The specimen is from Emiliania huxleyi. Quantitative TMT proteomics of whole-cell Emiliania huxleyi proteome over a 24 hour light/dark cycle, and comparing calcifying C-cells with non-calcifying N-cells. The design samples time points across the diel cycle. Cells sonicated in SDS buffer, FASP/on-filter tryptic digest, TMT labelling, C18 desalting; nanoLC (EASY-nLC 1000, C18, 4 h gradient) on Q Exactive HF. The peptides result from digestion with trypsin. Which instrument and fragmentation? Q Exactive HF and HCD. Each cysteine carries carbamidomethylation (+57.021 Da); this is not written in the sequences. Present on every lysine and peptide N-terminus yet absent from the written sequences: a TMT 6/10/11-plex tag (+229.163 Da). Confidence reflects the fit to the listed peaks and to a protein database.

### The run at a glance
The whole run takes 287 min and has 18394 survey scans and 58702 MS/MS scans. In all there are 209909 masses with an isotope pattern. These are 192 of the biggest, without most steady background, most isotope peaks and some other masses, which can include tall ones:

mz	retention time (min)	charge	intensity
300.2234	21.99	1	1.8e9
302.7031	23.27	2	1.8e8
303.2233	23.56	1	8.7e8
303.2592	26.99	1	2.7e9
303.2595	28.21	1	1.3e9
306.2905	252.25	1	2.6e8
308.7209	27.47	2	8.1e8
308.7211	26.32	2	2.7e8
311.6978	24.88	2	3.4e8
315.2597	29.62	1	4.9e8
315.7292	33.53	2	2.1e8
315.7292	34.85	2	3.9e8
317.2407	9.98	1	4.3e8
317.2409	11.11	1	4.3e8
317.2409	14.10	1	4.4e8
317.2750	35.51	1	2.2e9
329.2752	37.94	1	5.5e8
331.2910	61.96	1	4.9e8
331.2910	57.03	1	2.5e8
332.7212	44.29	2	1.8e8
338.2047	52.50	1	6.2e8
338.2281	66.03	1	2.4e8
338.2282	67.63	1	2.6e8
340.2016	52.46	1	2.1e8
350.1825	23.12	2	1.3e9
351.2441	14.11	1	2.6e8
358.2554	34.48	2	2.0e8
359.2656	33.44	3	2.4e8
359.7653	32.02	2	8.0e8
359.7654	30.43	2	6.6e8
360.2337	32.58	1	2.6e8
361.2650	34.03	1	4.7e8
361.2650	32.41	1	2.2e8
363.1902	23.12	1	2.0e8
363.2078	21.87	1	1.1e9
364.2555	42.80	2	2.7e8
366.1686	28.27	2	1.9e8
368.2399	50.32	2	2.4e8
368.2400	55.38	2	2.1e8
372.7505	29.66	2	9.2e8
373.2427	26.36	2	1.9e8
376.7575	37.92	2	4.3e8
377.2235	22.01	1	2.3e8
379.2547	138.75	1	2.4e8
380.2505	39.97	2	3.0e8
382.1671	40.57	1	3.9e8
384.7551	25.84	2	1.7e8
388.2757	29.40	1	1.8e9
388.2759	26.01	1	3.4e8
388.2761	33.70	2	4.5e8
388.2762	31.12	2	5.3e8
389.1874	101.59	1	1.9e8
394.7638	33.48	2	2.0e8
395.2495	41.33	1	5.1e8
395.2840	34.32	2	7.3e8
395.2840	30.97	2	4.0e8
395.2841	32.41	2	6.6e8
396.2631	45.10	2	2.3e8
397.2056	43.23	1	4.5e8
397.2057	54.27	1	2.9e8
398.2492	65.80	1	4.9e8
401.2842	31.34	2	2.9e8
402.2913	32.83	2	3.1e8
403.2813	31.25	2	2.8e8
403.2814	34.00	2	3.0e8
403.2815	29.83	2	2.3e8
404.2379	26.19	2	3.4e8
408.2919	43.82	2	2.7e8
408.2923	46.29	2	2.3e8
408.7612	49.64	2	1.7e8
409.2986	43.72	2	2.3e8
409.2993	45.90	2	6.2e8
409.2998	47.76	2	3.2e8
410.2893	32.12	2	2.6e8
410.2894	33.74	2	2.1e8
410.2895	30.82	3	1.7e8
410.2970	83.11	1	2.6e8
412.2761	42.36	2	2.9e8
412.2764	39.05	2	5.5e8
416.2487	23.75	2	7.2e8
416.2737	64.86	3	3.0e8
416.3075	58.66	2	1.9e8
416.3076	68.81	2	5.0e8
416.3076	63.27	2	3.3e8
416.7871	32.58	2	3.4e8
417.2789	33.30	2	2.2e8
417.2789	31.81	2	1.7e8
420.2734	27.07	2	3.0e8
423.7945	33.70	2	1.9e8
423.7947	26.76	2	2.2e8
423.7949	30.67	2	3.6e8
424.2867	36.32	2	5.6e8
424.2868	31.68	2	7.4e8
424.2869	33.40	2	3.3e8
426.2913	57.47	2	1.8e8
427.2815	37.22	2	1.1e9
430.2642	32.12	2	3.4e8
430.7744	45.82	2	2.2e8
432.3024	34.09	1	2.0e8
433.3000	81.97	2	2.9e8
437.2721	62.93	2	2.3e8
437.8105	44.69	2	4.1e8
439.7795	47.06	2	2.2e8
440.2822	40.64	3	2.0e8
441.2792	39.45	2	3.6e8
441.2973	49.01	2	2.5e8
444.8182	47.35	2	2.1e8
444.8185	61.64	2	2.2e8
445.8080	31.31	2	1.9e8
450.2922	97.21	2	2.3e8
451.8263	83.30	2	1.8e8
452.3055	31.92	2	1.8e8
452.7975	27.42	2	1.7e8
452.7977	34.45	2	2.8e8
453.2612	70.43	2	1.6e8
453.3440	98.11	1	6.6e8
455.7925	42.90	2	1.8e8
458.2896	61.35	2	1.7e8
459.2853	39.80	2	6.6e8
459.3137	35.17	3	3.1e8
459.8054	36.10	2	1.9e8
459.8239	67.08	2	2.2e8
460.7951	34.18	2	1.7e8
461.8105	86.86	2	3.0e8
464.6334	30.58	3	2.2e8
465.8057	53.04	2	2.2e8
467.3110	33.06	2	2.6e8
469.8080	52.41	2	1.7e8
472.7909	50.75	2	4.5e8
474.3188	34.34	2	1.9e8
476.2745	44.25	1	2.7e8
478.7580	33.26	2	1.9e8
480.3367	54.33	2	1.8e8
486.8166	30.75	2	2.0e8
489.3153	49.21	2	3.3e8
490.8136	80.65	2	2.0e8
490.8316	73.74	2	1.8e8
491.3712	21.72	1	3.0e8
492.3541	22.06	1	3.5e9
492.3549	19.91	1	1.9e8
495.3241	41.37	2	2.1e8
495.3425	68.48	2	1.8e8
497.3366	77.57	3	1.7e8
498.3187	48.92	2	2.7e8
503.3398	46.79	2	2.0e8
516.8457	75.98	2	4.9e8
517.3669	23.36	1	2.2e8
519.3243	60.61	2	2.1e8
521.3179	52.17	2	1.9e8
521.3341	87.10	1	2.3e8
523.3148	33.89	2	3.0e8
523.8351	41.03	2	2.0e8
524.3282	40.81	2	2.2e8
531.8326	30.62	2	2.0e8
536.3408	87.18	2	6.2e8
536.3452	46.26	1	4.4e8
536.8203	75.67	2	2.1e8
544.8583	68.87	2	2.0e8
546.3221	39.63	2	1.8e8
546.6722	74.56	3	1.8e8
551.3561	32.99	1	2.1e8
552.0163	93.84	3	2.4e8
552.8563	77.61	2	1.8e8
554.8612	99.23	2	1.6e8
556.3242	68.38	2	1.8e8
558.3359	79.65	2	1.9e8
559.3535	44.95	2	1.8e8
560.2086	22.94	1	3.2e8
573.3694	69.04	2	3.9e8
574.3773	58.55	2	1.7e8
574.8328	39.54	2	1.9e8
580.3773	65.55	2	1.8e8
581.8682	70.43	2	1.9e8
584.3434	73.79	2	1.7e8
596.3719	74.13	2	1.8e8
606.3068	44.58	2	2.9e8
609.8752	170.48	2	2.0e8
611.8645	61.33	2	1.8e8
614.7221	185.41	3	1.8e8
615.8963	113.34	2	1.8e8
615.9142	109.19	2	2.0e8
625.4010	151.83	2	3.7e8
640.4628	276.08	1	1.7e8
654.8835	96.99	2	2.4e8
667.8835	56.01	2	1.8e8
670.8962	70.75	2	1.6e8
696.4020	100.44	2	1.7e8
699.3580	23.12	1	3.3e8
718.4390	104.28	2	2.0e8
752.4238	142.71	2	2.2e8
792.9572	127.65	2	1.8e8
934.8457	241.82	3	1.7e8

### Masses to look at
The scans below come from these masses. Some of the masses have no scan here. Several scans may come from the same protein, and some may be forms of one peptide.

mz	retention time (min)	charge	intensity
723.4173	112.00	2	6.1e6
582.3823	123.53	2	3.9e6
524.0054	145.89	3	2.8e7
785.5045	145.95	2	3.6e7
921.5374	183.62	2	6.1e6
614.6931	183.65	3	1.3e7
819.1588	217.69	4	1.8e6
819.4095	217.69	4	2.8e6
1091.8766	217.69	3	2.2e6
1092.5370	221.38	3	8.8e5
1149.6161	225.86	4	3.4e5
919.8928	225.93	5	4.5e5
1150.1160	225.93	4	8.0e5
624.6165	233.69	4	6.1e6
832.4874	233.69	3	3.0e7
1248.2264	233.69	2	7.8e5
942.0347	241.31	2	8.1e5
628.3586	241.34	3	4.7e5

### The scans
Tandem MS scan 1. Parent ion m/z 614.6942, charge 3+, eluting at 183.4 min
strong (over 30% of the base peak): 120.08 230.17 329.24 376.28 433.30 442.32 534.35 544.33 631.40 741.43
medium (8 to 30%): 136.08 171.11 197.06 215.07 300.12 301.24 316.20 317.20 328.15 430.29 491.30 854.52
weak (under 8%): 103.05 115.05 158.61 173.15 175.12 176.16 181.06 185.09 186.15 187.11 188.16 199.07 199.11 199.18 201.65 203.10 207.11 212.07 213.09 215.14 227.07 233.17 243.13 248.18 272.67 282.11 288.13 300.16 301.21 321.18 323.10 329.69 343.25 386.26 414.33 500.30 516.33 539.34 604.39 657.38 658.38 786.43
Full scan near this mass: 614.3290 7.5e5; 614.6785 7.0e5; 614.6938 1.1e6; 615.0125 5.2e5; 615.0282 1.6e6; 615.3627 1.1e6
Best hit: VLPSDLIEDPTGK, probability 99%
Protein: Phosphoribulokinase, chloroplastic (EMIHUDRAFT_432636, R1E1E6)
Peak assignments:
376.28 y1
433.30 y2
534.35 y3
631.40 y4
316.20 y4 2+
329.24 b1
442.32 b2
741.43 b5
854.52 b6
516.33 y3-H2O
301.24 a1
414.33 a2
171.11 internal PT-CO
185.09 internal PS
199.11 internal PT
213.09 internal DP
215.14 internal IE-CO
243.13 internal IE
282.11 internal PSD-H2O
300.12 internal PSD
230.17 intact tag

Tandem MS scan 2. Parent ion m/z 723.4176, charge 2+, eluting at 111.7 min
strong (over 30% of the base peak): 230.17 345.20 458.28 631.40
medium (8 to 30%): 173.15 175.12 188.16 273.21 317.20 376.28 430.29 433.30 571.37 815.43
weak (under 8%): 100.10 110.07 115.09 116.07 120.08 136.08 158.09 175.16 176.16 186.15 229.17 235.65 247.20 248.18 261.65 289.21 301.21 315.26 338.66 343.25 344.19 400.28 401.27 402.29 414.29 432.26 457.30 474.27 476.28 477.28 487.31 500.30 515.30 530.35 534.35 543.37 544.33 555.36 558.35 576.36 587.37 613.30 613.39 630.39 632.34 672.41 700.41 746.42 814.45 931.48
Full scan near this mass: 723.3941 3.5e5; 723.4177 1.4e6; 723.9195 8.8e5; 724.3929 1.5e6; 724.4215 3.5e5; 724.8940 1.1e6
Relative to scan 1, the neutral mass is about 396.24 Da lighter. Shared peaks include scan 1's y1, y2, y3 and y4. Moved by the same mass: scan 1's b5 to 345.20 (b1 here), b6 to 458.28 (b2 here).
Best hit: DLIEDPTGK, probability 99%
Protein: Phosphoribulokinase, chloroplastic (EMIHUDRAFT_432636, R1E1E6)
Peak assignments:
376.28 y1
433.30 y2
534.35 y3
631.40 y4
746.42 y5
345.20 b1
458.28 b2
571.37 b3
700.41 b4
815.43 b5
613.39 y4-H2O
317.20 a1
430.29 a2
543.37 a3
672.41 a4
230.17 intact tag

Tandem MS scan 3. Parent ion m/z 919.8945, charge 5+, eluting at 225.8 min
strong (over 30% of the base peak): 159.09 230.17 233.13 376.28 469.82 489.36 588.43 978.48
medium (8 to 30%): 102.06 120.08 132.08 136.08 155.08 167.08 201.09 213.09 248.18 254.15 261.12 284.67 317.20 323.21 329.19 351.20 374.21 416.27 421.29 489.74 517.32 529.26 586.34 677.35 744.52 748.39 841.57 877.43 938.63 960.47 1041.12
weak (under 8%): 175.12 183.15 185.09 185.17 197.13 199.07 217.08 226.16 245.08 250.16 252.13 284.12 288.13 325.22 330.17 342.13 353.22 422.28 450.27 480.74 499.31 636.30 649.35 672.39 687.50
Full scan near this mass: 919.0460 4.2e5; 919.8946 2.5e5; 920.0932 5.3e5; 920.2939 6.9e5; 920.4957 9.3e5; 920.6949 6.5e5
Best hit: SVTCAETPYLFDEGSELTWVPNGDKLTTSPPGVVIK, probability 90%
Protein: Phosphoribulokinase, chloroplastic (EMIHUDRAFT_432636, R1E1E6)
Peak assignments:
376.28 y1
489.36 y2
588.43 y3
687.50 y4
744.52 y5
841.57 y6
421.29 y6 2+
938.63 y7
469.82 y7 2+
1041.12 y16 2+
317.20 b1
416.27 b2
517.32 b3
677.35 b4
748.39 b5
877.43 b6
978.48 b7
499.31 b3-H2O
960.47 b7-H2O
649.35 a4
155.08 internal PG
167.08 internal SP-H2O
185.09 internal SP
197.13 internal VP
199.07 internal SE-H2O
201.09 internal AE
217.08 internal SE
233.13 internal PY-CO
245.08 internal DE
252.13 internal PPG
254.15 internal PGV
261.12 internal PY
288.13 internal TW
351.20 internal PPGV
353.22 internal PGVV
374.21 internal PYL
450.27 internal PPGVV
636.30 internal PYLFD
102.06 immonium E
120.08 immonium F
136.08 immonium Y
159.09 immonium W
230.17 intact tag

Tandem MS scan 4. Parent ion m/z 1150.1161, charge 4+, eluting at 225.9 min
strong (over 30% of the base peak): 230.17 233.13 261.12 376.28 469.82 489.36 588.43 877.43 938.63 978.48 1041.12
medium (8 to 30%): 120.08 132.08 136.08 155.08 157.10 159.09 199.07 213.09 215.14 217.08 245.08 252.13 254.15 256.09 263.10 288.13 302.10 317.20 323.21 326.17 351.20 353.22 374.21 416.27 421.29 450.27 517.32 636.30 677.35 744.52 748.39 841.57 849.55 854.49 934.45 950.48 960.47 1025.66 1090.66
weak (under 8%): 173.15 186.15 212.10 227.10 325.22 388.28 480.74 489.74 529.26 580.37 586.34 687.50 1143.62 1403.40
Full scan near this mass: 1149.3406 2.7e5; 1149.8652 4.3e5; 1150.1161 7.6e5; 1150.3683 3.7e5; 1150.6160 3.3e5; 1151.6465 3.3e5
Best hit: SVTCAETPYLFDEGSELTWVPNGDKLTTSPPGVVIK via the M+2 peak, probability 99%
Protein: Phosphoribulokinase, chloroplastic (EMIHUDRAFT_432636, R1E1E6)
Peak assignments:
376.28 y1
489.36 y2
588.43 y3
687.50 y4
744.52 y5
841.57 y6
421.29 y6 2+
938.63 y7
469.82 y7 2+
1025.66 y8
849.55 y12 2+
1041.12 y16 2+
1090.66 y17 2+
317.20 b1
416.27 b2
517.32 b3
677.35 b4
748.39 b5
877.43 b6
978.48 b7
960.47 b7-H2O
388.28 a2
950.48 a7
155.08 internal PG
157.10 internal GV
199.07 internal SE-H2O
212.10 internal PN
215.14 internal LT
217.08 internal SE
233.13 internal PY-CO
245.08 internal DE
252.13 internal PPG
254.15 internal PGV
261.12 internal PY
263.10 internal FD
288.13 internal TW
302.10 internal DEG
351.20 internal PPGV
353.22 internal PGVV
374.21 internal PYL
450.27 internal PPGVV
636.30 internal PYLFD
854.49 internal PNGDKL
120.08 immonium F
136.08 immonium Y
159.09 immonium W
230.17 intact tag

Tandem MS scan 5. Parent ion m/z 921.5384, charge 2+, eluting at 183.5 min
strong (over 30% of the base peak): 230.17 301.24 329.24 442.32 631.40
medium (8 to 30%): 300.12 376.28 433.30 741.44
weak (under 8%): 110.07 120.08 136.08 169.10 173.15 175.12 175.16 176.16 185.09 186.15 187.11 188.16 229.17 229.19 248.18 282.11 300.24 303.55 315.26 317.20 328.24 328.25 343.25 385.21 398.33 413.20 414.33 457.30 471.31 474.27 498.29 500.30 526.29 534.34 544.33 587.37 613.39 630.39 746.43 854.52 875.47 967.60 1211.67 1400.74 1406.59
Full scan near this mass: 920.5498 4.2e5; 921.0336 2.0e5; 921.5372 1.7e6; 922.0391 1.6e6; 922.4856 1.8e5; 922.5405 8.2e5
Same neutral mass as scan 1, in a different charge state and at about the same time. The peaks in common include scan 1's b1, b2, b5, b6, y1, y2, y3 and y4.
Best hit: VLPSDLIEDPTGK, probability 99%
Protein: Phosphoribulokinase, chloroplastic (EMIHUDRAFT_432636, R1E1E6)
Peak assignments:
376.28 y1
433.30 y2
534.34 y3
631.40 y4
746.43 y5
875.47 y6
1400.74 y11
329.24 b1
442.32 b2
741.44 b5
854.52 b6
967.60 b7
1211.67 b9
613.39 y4-H2O
301.24 a1
414.33 a2
185.09 internal PS
282.11 internal PSD-H2O
300.12 internal PSD
413.20 internal LPSD
526.29 internal PSDLI
230.17 intact tag

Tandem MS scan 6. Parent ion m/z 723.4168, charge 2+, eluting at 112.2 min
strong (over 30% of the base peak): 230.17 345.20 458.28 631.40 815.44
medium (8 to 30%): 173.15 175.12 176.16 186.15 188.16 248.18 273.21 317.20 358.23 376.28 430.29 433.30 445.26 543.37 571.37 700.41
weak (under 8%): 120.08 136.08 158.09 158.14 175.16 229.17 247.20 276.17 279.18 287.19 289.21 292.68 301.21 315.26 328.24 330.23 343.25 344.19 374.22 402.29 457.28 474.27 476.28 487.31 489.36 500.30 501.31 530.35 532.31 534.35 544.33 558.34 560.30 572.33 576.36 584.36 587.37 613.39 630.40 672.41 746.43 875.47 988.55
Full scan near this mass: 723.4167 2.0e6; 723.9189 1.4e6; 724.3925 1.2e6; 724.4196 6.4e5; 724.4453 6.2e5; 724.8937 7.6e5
The same precursor as scan 2. The peaks in common include scan 2's b3, b4, b5, y1, y2, y3, y4 and y5.
Best hit: DLIEDPTGK, probability 99%
Protein: Phosphoribulokinase, chloroplastic (EMIHUDRAFT_432636, R1E1E6)
Peak assignments:
376.28 y1
433.30 y2
534.35 y3
631.40 y4
746.43 y5
875.47 y6
988.55 y7
345.20 b1
458.28 b2
571.37 b3
700.41 b4
815.44 b5
613.39 y4-H2O
317.20 a1
430.29 a2
543.37 a3
672.41 a4
230.17 intact tag

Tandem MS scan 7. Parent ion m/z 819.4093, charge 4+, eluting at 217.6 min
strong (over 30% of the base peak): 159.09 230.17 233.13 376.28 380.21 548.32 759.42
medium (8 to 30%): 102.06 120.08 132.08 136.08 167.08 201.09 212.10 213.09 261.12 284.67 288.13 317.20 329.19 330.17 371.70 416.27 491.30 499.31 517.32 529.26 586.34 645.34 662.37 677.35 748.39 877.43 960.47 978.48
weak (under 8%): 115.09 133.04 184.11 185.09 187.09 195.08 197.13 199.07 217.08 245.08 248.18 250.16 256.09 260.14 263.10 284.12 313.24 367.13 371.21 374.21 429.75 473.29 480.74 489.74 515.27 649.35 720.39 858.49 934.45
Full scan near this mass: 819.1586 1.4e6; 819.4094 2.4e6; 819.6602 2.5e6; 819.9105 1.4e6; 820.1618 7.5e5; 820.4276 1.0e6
Best hit: SVTCAETPYLFDEGSELTWVPNGDK via the M+1 peak, probability 99%
Protein: Phosphoribulokinase, chloroplastic (EMIHUDRAFT_432636, R1E1E6)
Peak assignments:
376.28 y1
491.30 y2
548.32 y3
662.37 y4
759.42 y5
380.21 y5 2+
858.49 y6
429.75 y6 2+
317.20 b1
416.27 b2
517.32 b3
677.35 b4
748.39 b5
877.43 b6
978.48 b7
473.29 y2-H2O
645.34 y4-NH3
371.21 y5-H2O 2+
371.70 y5-NH3 2+
499.31 b3-H2O
960.47 b7-H2O
649.35 a4
720.39 a5
184.11 internal PN-CO
197.13 internal VP
199.07 internal SE-H2O
201.09 internal AE
212.10 internal PN
217.08 internal SE
233.13 internal PY-CO
245.08 internal DE
260.14 internal TW-CO
261.12 internal PY
263.10 internal FD
288.13 internal TW
374.21 internal PYL
102.06 immonium E
120.08 immonium F
133.04 immonium C(cam)
136.08 immonium Y
159.09 immonium W
230.17 intact tag

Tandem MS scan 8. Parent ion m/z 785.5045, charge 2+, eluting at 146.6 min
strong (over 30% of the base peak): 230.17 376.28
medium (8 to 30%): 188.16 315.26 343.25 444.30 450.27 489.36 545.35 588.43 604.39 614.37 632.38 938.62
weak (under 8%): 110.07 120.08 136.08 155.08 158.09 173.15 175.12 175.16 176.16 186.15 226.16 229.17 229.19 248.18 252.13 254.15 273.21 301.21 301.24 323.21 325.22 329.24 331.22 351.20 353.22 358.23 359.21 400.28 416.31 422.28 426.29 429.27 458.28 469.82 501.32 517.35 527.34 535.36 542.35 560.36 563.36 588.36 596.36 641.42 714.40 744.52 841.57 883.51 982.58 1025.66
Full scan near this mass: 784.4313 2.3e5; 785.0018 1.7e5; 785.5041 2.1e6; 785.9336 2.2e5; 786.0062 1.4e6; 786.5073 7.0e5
Against scan 3, this peptide measures about 3025.44 Da lighter. Recurring here: that scan's y1, y2, y3, y5, y6, y7 and y7 2+.
Best hit: LTTSPPGVVIK, probability 99%
Protein: Phosphoribulokinase, chloroplastic (EMIHUDRAFT_432636, R1E1E6)
Peak assignments:
376.28 y1
489.36 y2
588.43 y3
744.52 y5
841.57 y6
938.62 y7
469.82 y7 2+
1025.66 y8
343.25 b1
444.30 b2
545.35 b3
632.38 b4
883.51 b7
982.58 b8
426.29 b2-H2O
527.34 b3-H2O
315.26 a1
416.31 a2
517.35 a3
604.39 a4
155.08 internal PG
252.13 internal PPG
254.15 internal PGV
351.20 internal PPGV
353.22 internal PGVV
450.27 internal PPGVV
563.36 internal PPGVVI
230.17 intact tag

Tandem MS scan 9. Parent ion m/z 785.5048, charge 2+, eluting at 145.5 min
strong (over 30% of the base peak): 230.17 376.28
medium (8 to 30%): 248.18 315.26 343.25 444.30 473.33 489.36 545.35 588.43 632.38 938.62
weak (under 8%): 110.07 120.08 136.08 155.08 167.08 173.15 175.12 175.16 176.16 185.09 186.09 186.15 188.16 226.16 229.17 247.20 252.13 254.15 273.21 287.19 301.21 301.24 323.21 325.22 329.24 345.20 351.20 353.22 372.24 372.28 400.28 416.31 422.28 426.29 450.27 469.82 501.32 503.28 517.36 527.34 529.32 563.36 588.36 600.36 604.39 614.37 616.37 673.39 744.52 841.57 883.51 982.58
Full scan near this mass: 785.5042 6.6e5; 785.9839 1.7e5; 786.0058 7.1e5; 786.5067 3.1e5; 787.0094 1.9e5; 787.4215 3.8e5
The same precursor as scan 8. The peaks in common include that scan's b8, y1, y2, y3, y5, y6, y7 and y7 2+.
Best hit: LTTSPPGVVIK, probability 99%
Protein: Phosphoribulokinase, chloroplastic (EMIHUDRAFT_432636, R1E1E6)
Peak assignments:
376.28 y1
489.36 y2
588.43 y3
744.52 y5
841.57 y6
938.62 y7
469.82 y7 2+
343.25 b1
444.30 b2
545.35 b3
632.38 b4
883.51 b7
982.58 b8
426.29 b2-H2O
527.34 b3-H2O
315.26 a1
416.31 a2
517.36 a3
604.39 a4
155.08 internal PG
167.08 internal SP-H2O
185.09 internal SP
252.13 internal PPG
254.15 internal PGV
351.20 internal PPGV
353.22 internal PGVV
450.27 internal PPGVV
563.36 internal PPGVVI
230.17 intact tag

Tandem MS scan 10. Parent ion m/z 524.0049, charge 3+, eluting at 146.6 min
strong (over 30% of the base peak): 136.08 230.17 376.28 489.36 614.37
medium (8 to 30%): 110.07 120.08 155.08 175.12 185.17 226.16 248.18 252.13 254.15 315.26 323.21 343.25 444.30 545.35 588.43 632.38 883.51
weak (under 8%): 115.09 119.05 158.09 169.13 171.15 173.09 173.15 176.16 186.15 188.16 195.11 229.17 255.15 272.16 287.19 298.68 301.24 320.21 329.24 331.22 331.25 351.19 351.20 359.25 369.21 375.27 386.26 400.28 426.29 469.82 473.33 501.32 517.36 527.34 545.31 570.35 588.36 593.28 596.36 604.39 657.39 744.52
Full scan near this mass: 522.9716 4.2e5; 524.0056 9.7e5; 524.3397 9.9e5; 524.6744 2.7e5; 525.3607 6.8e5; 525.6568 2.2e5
Same neutral mass as scan 8, in a different charge state and at about the same time. The peaks in common include that scan's b3, b4, b7, y1, y2, y3, y5 and y7 2+.
Best hit: LTTSPPGVVIK, probability 99%
Protein: Phosphoribulokinase, chloroplastic (EMIHUDRAFT_432636, R1E1E6)
Peak assignments:
376.28 y1
489.36 y2
588.43 y3
744.52 y5
469.82 y7 2+
343.25 b1
444.30 b2
545.35 b3
632.38 b4
883.51 b7
359.25 y1-NH3
426.29 b2-H2O
527.34 b3-H2O
315.26 a1
517.36 a3
604.39 a4
155.08 internal PG
195.11 internal PP
252.13 internal PPG
254.15 internal PGV
351.20 internal PPGV
230.17 intact tag

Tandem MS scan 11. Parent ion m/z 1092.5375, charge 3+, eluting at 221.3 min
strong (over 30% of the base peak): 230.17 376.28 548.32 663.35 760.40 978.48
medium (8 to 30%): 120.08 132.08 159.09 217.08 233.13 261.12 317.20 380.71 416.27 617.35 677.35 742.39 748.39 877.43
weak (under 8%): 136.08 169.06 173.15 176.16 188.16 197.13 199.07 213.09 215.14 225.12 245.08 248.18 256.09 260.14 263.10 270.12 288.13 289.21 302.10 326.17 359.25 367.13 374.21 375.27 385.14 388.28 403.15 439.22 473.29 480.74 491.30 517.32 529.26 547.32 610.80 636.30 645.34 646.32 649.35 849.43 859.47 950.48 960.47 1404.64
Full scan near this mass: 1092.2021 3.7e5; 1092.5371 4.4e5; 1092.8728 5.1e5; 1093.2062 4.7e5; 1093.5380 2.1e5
Best hit: SVTCAETPYLFDEGSELTWVPN[+0.9840]GDK via the M+1 peak, probability 90%
Protein: Phosphoribulokinase, chloroplastic (EMIHUDRAFT_432636, R1E1E6)
Peak assignments:
376.28 y1
491.30 y2
548.32 y3
663.35 y4
760.40 y5
380.71 y5 2+
859.47 y6
317.20 b1
416.27 b2
517.32 b3
677.35 b4
748.39 b5
877.43 b6
978.48 b7
359.25 y1-NH3
473.29 y2-H2O
645.34 y4-H2O
646.32 y4-NH3
742.39 y5-H2O
960.47 b7-H2O
289.21 a1
388.28 a2
649.35 a4
849.43 a6
950.48 a7
197.13 internal VP
199.07 internal SE-H2O
213.09 internal PN[+0.9840]
215.14 internal LT
217.08 internal SE
233.13 internal PY-CO
245.08 internal DE
260.14 internal TW-CO
261.12 internal PY
263.10 internal FD
270.12 internal TW-H2O
288.13 internal TW
302.10 internal DEG
374.21 internal PYL
385.14 internal PN[+0.9840]GD
403.15 internal EGSE
636.30 internal PYLFD
120.08 immonium F
136.08 immonium Y
159.09 immonium W
230.17 intact tag

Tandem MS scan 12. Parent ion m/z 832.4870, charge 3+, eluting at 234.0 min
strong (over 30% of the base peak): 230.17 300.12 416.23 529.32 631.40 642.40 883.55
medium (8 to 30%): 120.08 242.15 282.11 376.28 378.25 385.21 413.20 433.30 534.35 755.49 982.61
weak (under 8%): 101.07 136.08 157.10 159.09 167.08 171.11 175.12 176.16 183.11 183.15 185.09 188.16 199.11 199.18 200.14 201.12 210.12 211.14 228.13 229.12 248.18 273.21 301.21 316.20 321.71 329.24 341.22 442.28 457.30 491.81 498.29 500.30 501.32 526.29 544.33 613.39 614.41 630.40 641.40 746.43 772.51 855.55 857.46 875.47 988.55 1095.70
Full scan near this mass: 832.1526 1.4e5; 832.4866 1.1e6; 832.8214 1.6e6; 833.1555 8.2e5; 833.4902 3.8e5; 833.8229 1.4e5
Compared with scan 5, this peptide measures about 653.38 Da heavier. Recurring here: that scan's y1, y2, y3, y4, y5 and y6. Shifted by that mass: that scan's b1 to 982.61 (b7 here), b2 to 1095.70 (b8 here).
Best hit: ADIIIQVLPSDLIEDPTGK, probability 99%
Protein: Phosphoribulokinase, chloroplastic (EMIHUDRAFT_432636, R1E1E6)
Peak assignments:
376.28 y1
433.30 y2
534.35 y3
631.40 y4
316.20 y4 2+
746.43 y5
875.47 y6
988.55 y7
301.21 b1
416.23 b2
529.32 b3
642.40 b4
755.49 b5
883.55 b6
982.61 b7
1095.70 b8
613.39 y4-H2O
857.46 y6-H2O
273.21 a1
501.32 a3
614.41 a4
855.55 a6
157.10 internal PS-CO
167.08 internal PS-H2O
171.11 internal PT-CO
183.15 internal LP-CO
185.09 internal PS
199.11 internal PT
200.14 internal QV-CO
201.12 internal DI-CO
211.14 internal LP
228.13 internal QV
229.12 internal DI
242.15 internal IQ
282.11 internal PSD-H2O
300.12 internal PSD
341.22 internal IQV
413.20 internal LPSD
526.29 internal PSDLI
101.07 immonium Q
230.17 intact tag

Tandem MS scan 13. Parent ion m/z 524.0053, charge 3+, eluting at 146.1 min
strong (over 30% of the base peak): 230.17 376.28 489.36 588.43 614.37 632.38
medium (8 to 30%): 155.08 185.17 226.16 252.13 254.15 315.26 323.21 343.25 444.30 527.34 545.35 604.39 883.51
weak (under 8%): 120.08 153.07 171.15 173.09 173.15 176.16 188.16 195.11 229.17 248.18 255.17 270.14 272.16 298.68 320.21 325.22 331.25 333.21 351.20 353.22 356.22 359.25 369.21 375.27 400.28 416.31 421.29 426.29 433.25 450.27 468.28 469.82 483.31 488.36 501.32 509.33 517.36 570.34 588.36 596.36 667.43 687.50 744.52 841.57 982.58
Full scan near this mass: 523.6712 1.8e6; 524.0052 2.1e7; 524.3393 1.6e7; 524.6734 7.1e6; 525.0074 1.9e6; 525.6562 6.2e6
The same neutral mass as scan 8, at another charge and at about the same time. The peaks in common include that scan's b7, b8, y1, y2, y3, y5, y6 and y7 2+.
Best hit: LTTSPPGVVIK, probability 99%
Protein: Phosphoribulokinase, chloroplastic (EMIHUDRAFT_432636, R1E1E6)
Peak assignments:
376.28 y1
489.36 y2
588.43 y3
687.50 y4
744.52 y5
841.57 y6
421.29 y6 2+
469.82 y7 2+
343.25 b1
444.30 b2
545.35 b3
632.38 b4
883.51 b7
982.58 b8
359.25 y1-NH3
426.29 b2-H2O
527.34 b3-H2O
315.26 a1
416.31 a2
517.36 a3
604.39 a4
155.08 internal PG
195.11 internal PP
252.13 internal PPG
254.15 internal PGV
351.20 internal PPGV
353.22 internal PGVV
450.27 internal PPGVV
230.17 intact tag

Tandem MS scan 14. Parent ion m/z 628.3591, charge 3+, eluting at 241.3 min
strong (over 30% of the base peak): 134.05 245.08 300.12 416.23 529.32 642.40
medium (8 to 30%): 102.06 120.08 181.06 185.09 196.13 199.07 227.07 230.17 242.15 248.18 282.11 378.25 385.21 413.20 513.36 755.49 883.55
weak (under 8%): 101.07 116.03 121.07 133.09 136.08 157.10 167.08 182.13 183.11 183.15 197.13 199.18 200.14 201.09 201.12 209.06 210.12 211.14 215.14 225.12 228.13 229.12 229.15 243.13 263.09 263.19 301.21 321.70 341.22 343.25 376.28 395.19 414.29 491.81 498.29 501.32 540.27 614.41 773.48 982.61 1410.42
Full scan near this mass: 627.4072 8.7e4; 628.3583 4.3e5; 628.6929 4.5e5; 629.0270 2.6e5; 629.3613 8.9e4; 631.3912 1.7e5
Compared with scan 12, this peptide measures about 612.38 Da lighter. Recurring here: scan 12's b1, b2, b3, b4, b5, b6 and b7. Shifted by that mass: that scan's y5 to 134.05 (y1 here), y6 to 263.09 (y2 here).
Best hit: ADIIIQVLPSDLIED, probability 99%
Protein: Phosphoribulokinase, chloroplastic (EMIHUDRAFT_432636, R1E1E6)
Peak assignments:
134.05 y1
263.09 y2
301.21 b1
416.23 b2
529.32 b3
642.40 b4
755.49 b5
883.55 b6
982.61 b7
116.03 y1-H2O
245.08 y2-H2O
501.32 a3
614.41 a4
157.10 internal PS-CO
167.08 internal PS-H2O
183.15 internal LP-CO
185.09 internal PS
200.14 internal QV-CO
201.12 internal DI-CO
211.14 internal LP
215.14 internal IE-CO
225.12 internal IE-H2O
228.13 internal QV
229.12 internal DI
242.15 internal IQ
243.13 internal IE
282.11 internal PSD-H2O
300.12 internal PSD
341.22 internal IQV
413.20 internal LPSD
101.07 immonium Q
102.06 immonium E
230.17 intact tag

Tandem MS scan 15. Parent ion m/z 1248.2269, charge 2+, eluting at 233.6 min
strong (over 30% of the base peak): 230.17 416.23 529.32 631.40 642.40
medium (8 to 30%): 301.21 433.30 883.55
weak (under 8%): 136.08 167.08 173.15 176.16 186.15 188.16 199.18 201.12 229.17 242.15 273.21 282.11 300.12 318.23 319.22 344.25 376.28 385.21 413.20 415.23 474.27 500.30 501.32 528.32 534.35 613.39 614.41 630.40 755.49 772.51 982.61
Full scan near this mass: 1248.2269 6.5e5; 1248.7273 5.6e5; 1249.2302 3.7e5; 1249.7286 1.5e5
Same neutral mass as scan 12, at another charge and at about the same time. The peaks in common include scan 12's b4, b5, b6, b7, y1, y2, y3 and y4.
Best hit: ADIIIQVLPSDLIEDPTGK, probability 99%
Protein: Phosphoribulokinase, chloroplastic (EMIHUDRAFT_432636, R1E1E6)
Peak assignments:
376.28 y1
433.30 y2
534.35 y3
631.40 y4
301.21 b1
416.23 b2
529.32 b3
642.40 b4
755.49 b5
883.55 b6
982.61 b7
613.39 y4-H2O
273.21 a1
501.32 a3
614.41 a4
242.15 internal IQ
282.11 internal PSD-H2O
300.12 internal PSD
413.20 internal LPSD
230.17 intact tag

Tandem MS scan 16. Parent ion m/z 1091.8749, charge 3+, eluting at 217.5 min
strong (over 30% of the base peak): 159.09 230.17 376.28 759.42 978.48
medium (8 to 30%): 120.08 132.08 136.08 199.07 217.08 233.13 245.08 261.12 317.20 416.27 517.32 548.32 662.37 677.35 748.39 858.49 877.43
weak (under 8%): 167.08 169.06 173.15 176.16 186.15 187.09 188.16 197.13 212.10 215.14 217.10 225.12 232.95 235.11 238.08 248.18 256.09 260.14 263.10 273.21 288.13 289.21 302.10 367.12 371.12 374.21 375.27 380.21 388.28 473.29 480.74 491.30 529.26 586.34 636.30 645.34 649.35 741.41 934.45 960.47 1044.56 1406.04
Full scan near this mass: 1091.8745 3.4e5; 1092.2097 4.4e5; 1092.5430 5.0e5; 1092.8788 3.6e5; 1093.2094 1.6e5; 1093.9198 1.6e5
Compared with scan 3, the neutral mass is about 1321.83 Da lighter. Recurring here: scan 3's b1, b2, b3, b4, b5, b6, b7 and y1. Shifted by that mass, divided by the ion's charge: that scan's y16 2+ to 380.21 (y5 2+ here).
Best hit: SVTCAETPYLFDEGSELTWVPNGDK, probability 99%
Protein: Phosphoribulokinase, chloroplastic (EMIHUDRAFT_432636, R1E1E6)
Peak assignments:
376.28 y1
491.30 y2
548.32 y3
662.37 y4
759.42 y5
380.21 y5 2+
858.49 y6
1044.56 y7
317.20 b1
416.27 b2
517.32 b3
677.35 b4
748.39 b5
877.43 b6
978.48 b7
473.29 y2-H2O
645.34 y4-NH3
741.41 y5-H2O
960.47 b7-H2O
289.21 a1
388.28 a2
649.35 a4
197.13 internal VP
199.07 internal SE-H2O
212.10 internal PN
215.14 internal LT
217.08 internal SE
233.13 internal PY-CO
235.11 internal FD-CO
245.08 internal DE
260.14 internal TW-CO
261.12 internal PY
263.10 internal FD
288.13 internal TW
302.10 internal DEG
374.21 internal PYL
636.30 internal PYLFD
120.08 immonium F
136.08 immonium Y
159.09 immonium W
230.17 intact tag

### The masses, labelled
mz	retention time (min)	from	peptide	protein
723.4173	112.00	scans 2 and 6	DLIEDPTGK	Phosphoribulokinase, chloroplastic (R1E1E6)
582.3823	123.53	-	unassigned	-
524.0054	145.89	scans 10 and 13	LTTSPPGVVIK	Phosphoribulokinase, chloroplastic (R1E1E6)
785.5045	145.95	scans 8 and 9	LTTSPPGVVIK	Phosphoribulokinase, chloroplastic (R1E1E6)
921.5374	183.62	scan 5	VLPSDLIEDPTGK	Phosphoribulokinase, chloroplastic (R1E1E6)
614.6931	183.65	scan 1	VLPSDLIEDPTGK	Phosphoribulokinase, chloroplastic (R1E1E6)
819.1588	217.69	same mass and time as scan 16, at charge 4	SVTCAETPYLFDEGSELTWVPNGDK	Phosphoribulokinase, chloroplastic (R1E1E6)
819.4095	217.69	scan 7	SVTCAETPYLFDEGSELTWVPNGDK via the M+1 peak	Phosphoribulokinase, chloroplastic (R1E1E6)
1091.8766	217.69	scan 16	SVTCAETPYLFDEGSELTWVPNGDK	Phosphoribulokinase, chloroplastic (R1E1E6)
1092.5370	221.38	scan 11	SVTCAETPYLFDEGSELTWVPN[+0.9840]GDK via the M+1 peak	Phosphoribulokinase, chloroplastic (R1E1E6)
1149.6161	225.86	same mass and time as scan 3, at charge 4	SVTCAETPYLFDEGSELTWVPNGDKLTTSPPGVVIK	Phosphoribulokinase, chloroplastic (R1E1E6)
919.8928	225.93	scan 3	SVTCAETPYLFDEGSELTWVPNGDKLTTSPPGVVIK	Phosphoribulokinase, chloroplastic (R1E1E6)
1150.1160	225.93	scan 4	SVTCAETPYLFDEGSELTWVPNGDKLTTSPPGVVIK via the M+2 peak	Phosphoribulokinase, chloroplastic (R1E1E6)
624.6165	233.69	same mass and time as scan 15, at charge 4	ADIIIQVLPSDLIEDPTGK	Phosphoribulokinase, chloroplastic (R1E1E6)
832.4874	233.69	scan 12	ADIIIQVLPSDLIEDPTGK	Phosphoribulokinase, chloroplastic (R1E1E6)
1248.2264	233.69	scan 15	ADIIIQVLPSDLIEDPTGK	Phosphoribulokinase, chloroplastic (R1E1E6)
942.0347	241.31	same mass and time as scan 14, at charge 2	ADIIIQVLPSDLIED	Phosphoribulokinase, chloroplastic (R1E1E6)
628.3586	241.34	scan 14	ADIIIQVLPSDLIED	Phosphoribulokinase, chloroplastic (R1E1E6)

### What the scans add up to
- Scans 1, 2, 3, 4, 5, 6, 7, 8, 9, 10, 11, 12, 13, 14, 15 and 16: 7 peptides of Phosphoribulokinase, chloroplastic (EMIHUDRAFT_432636, R1E1E6). These scans cover residues 228-246 and 257-292 of its 373 residues.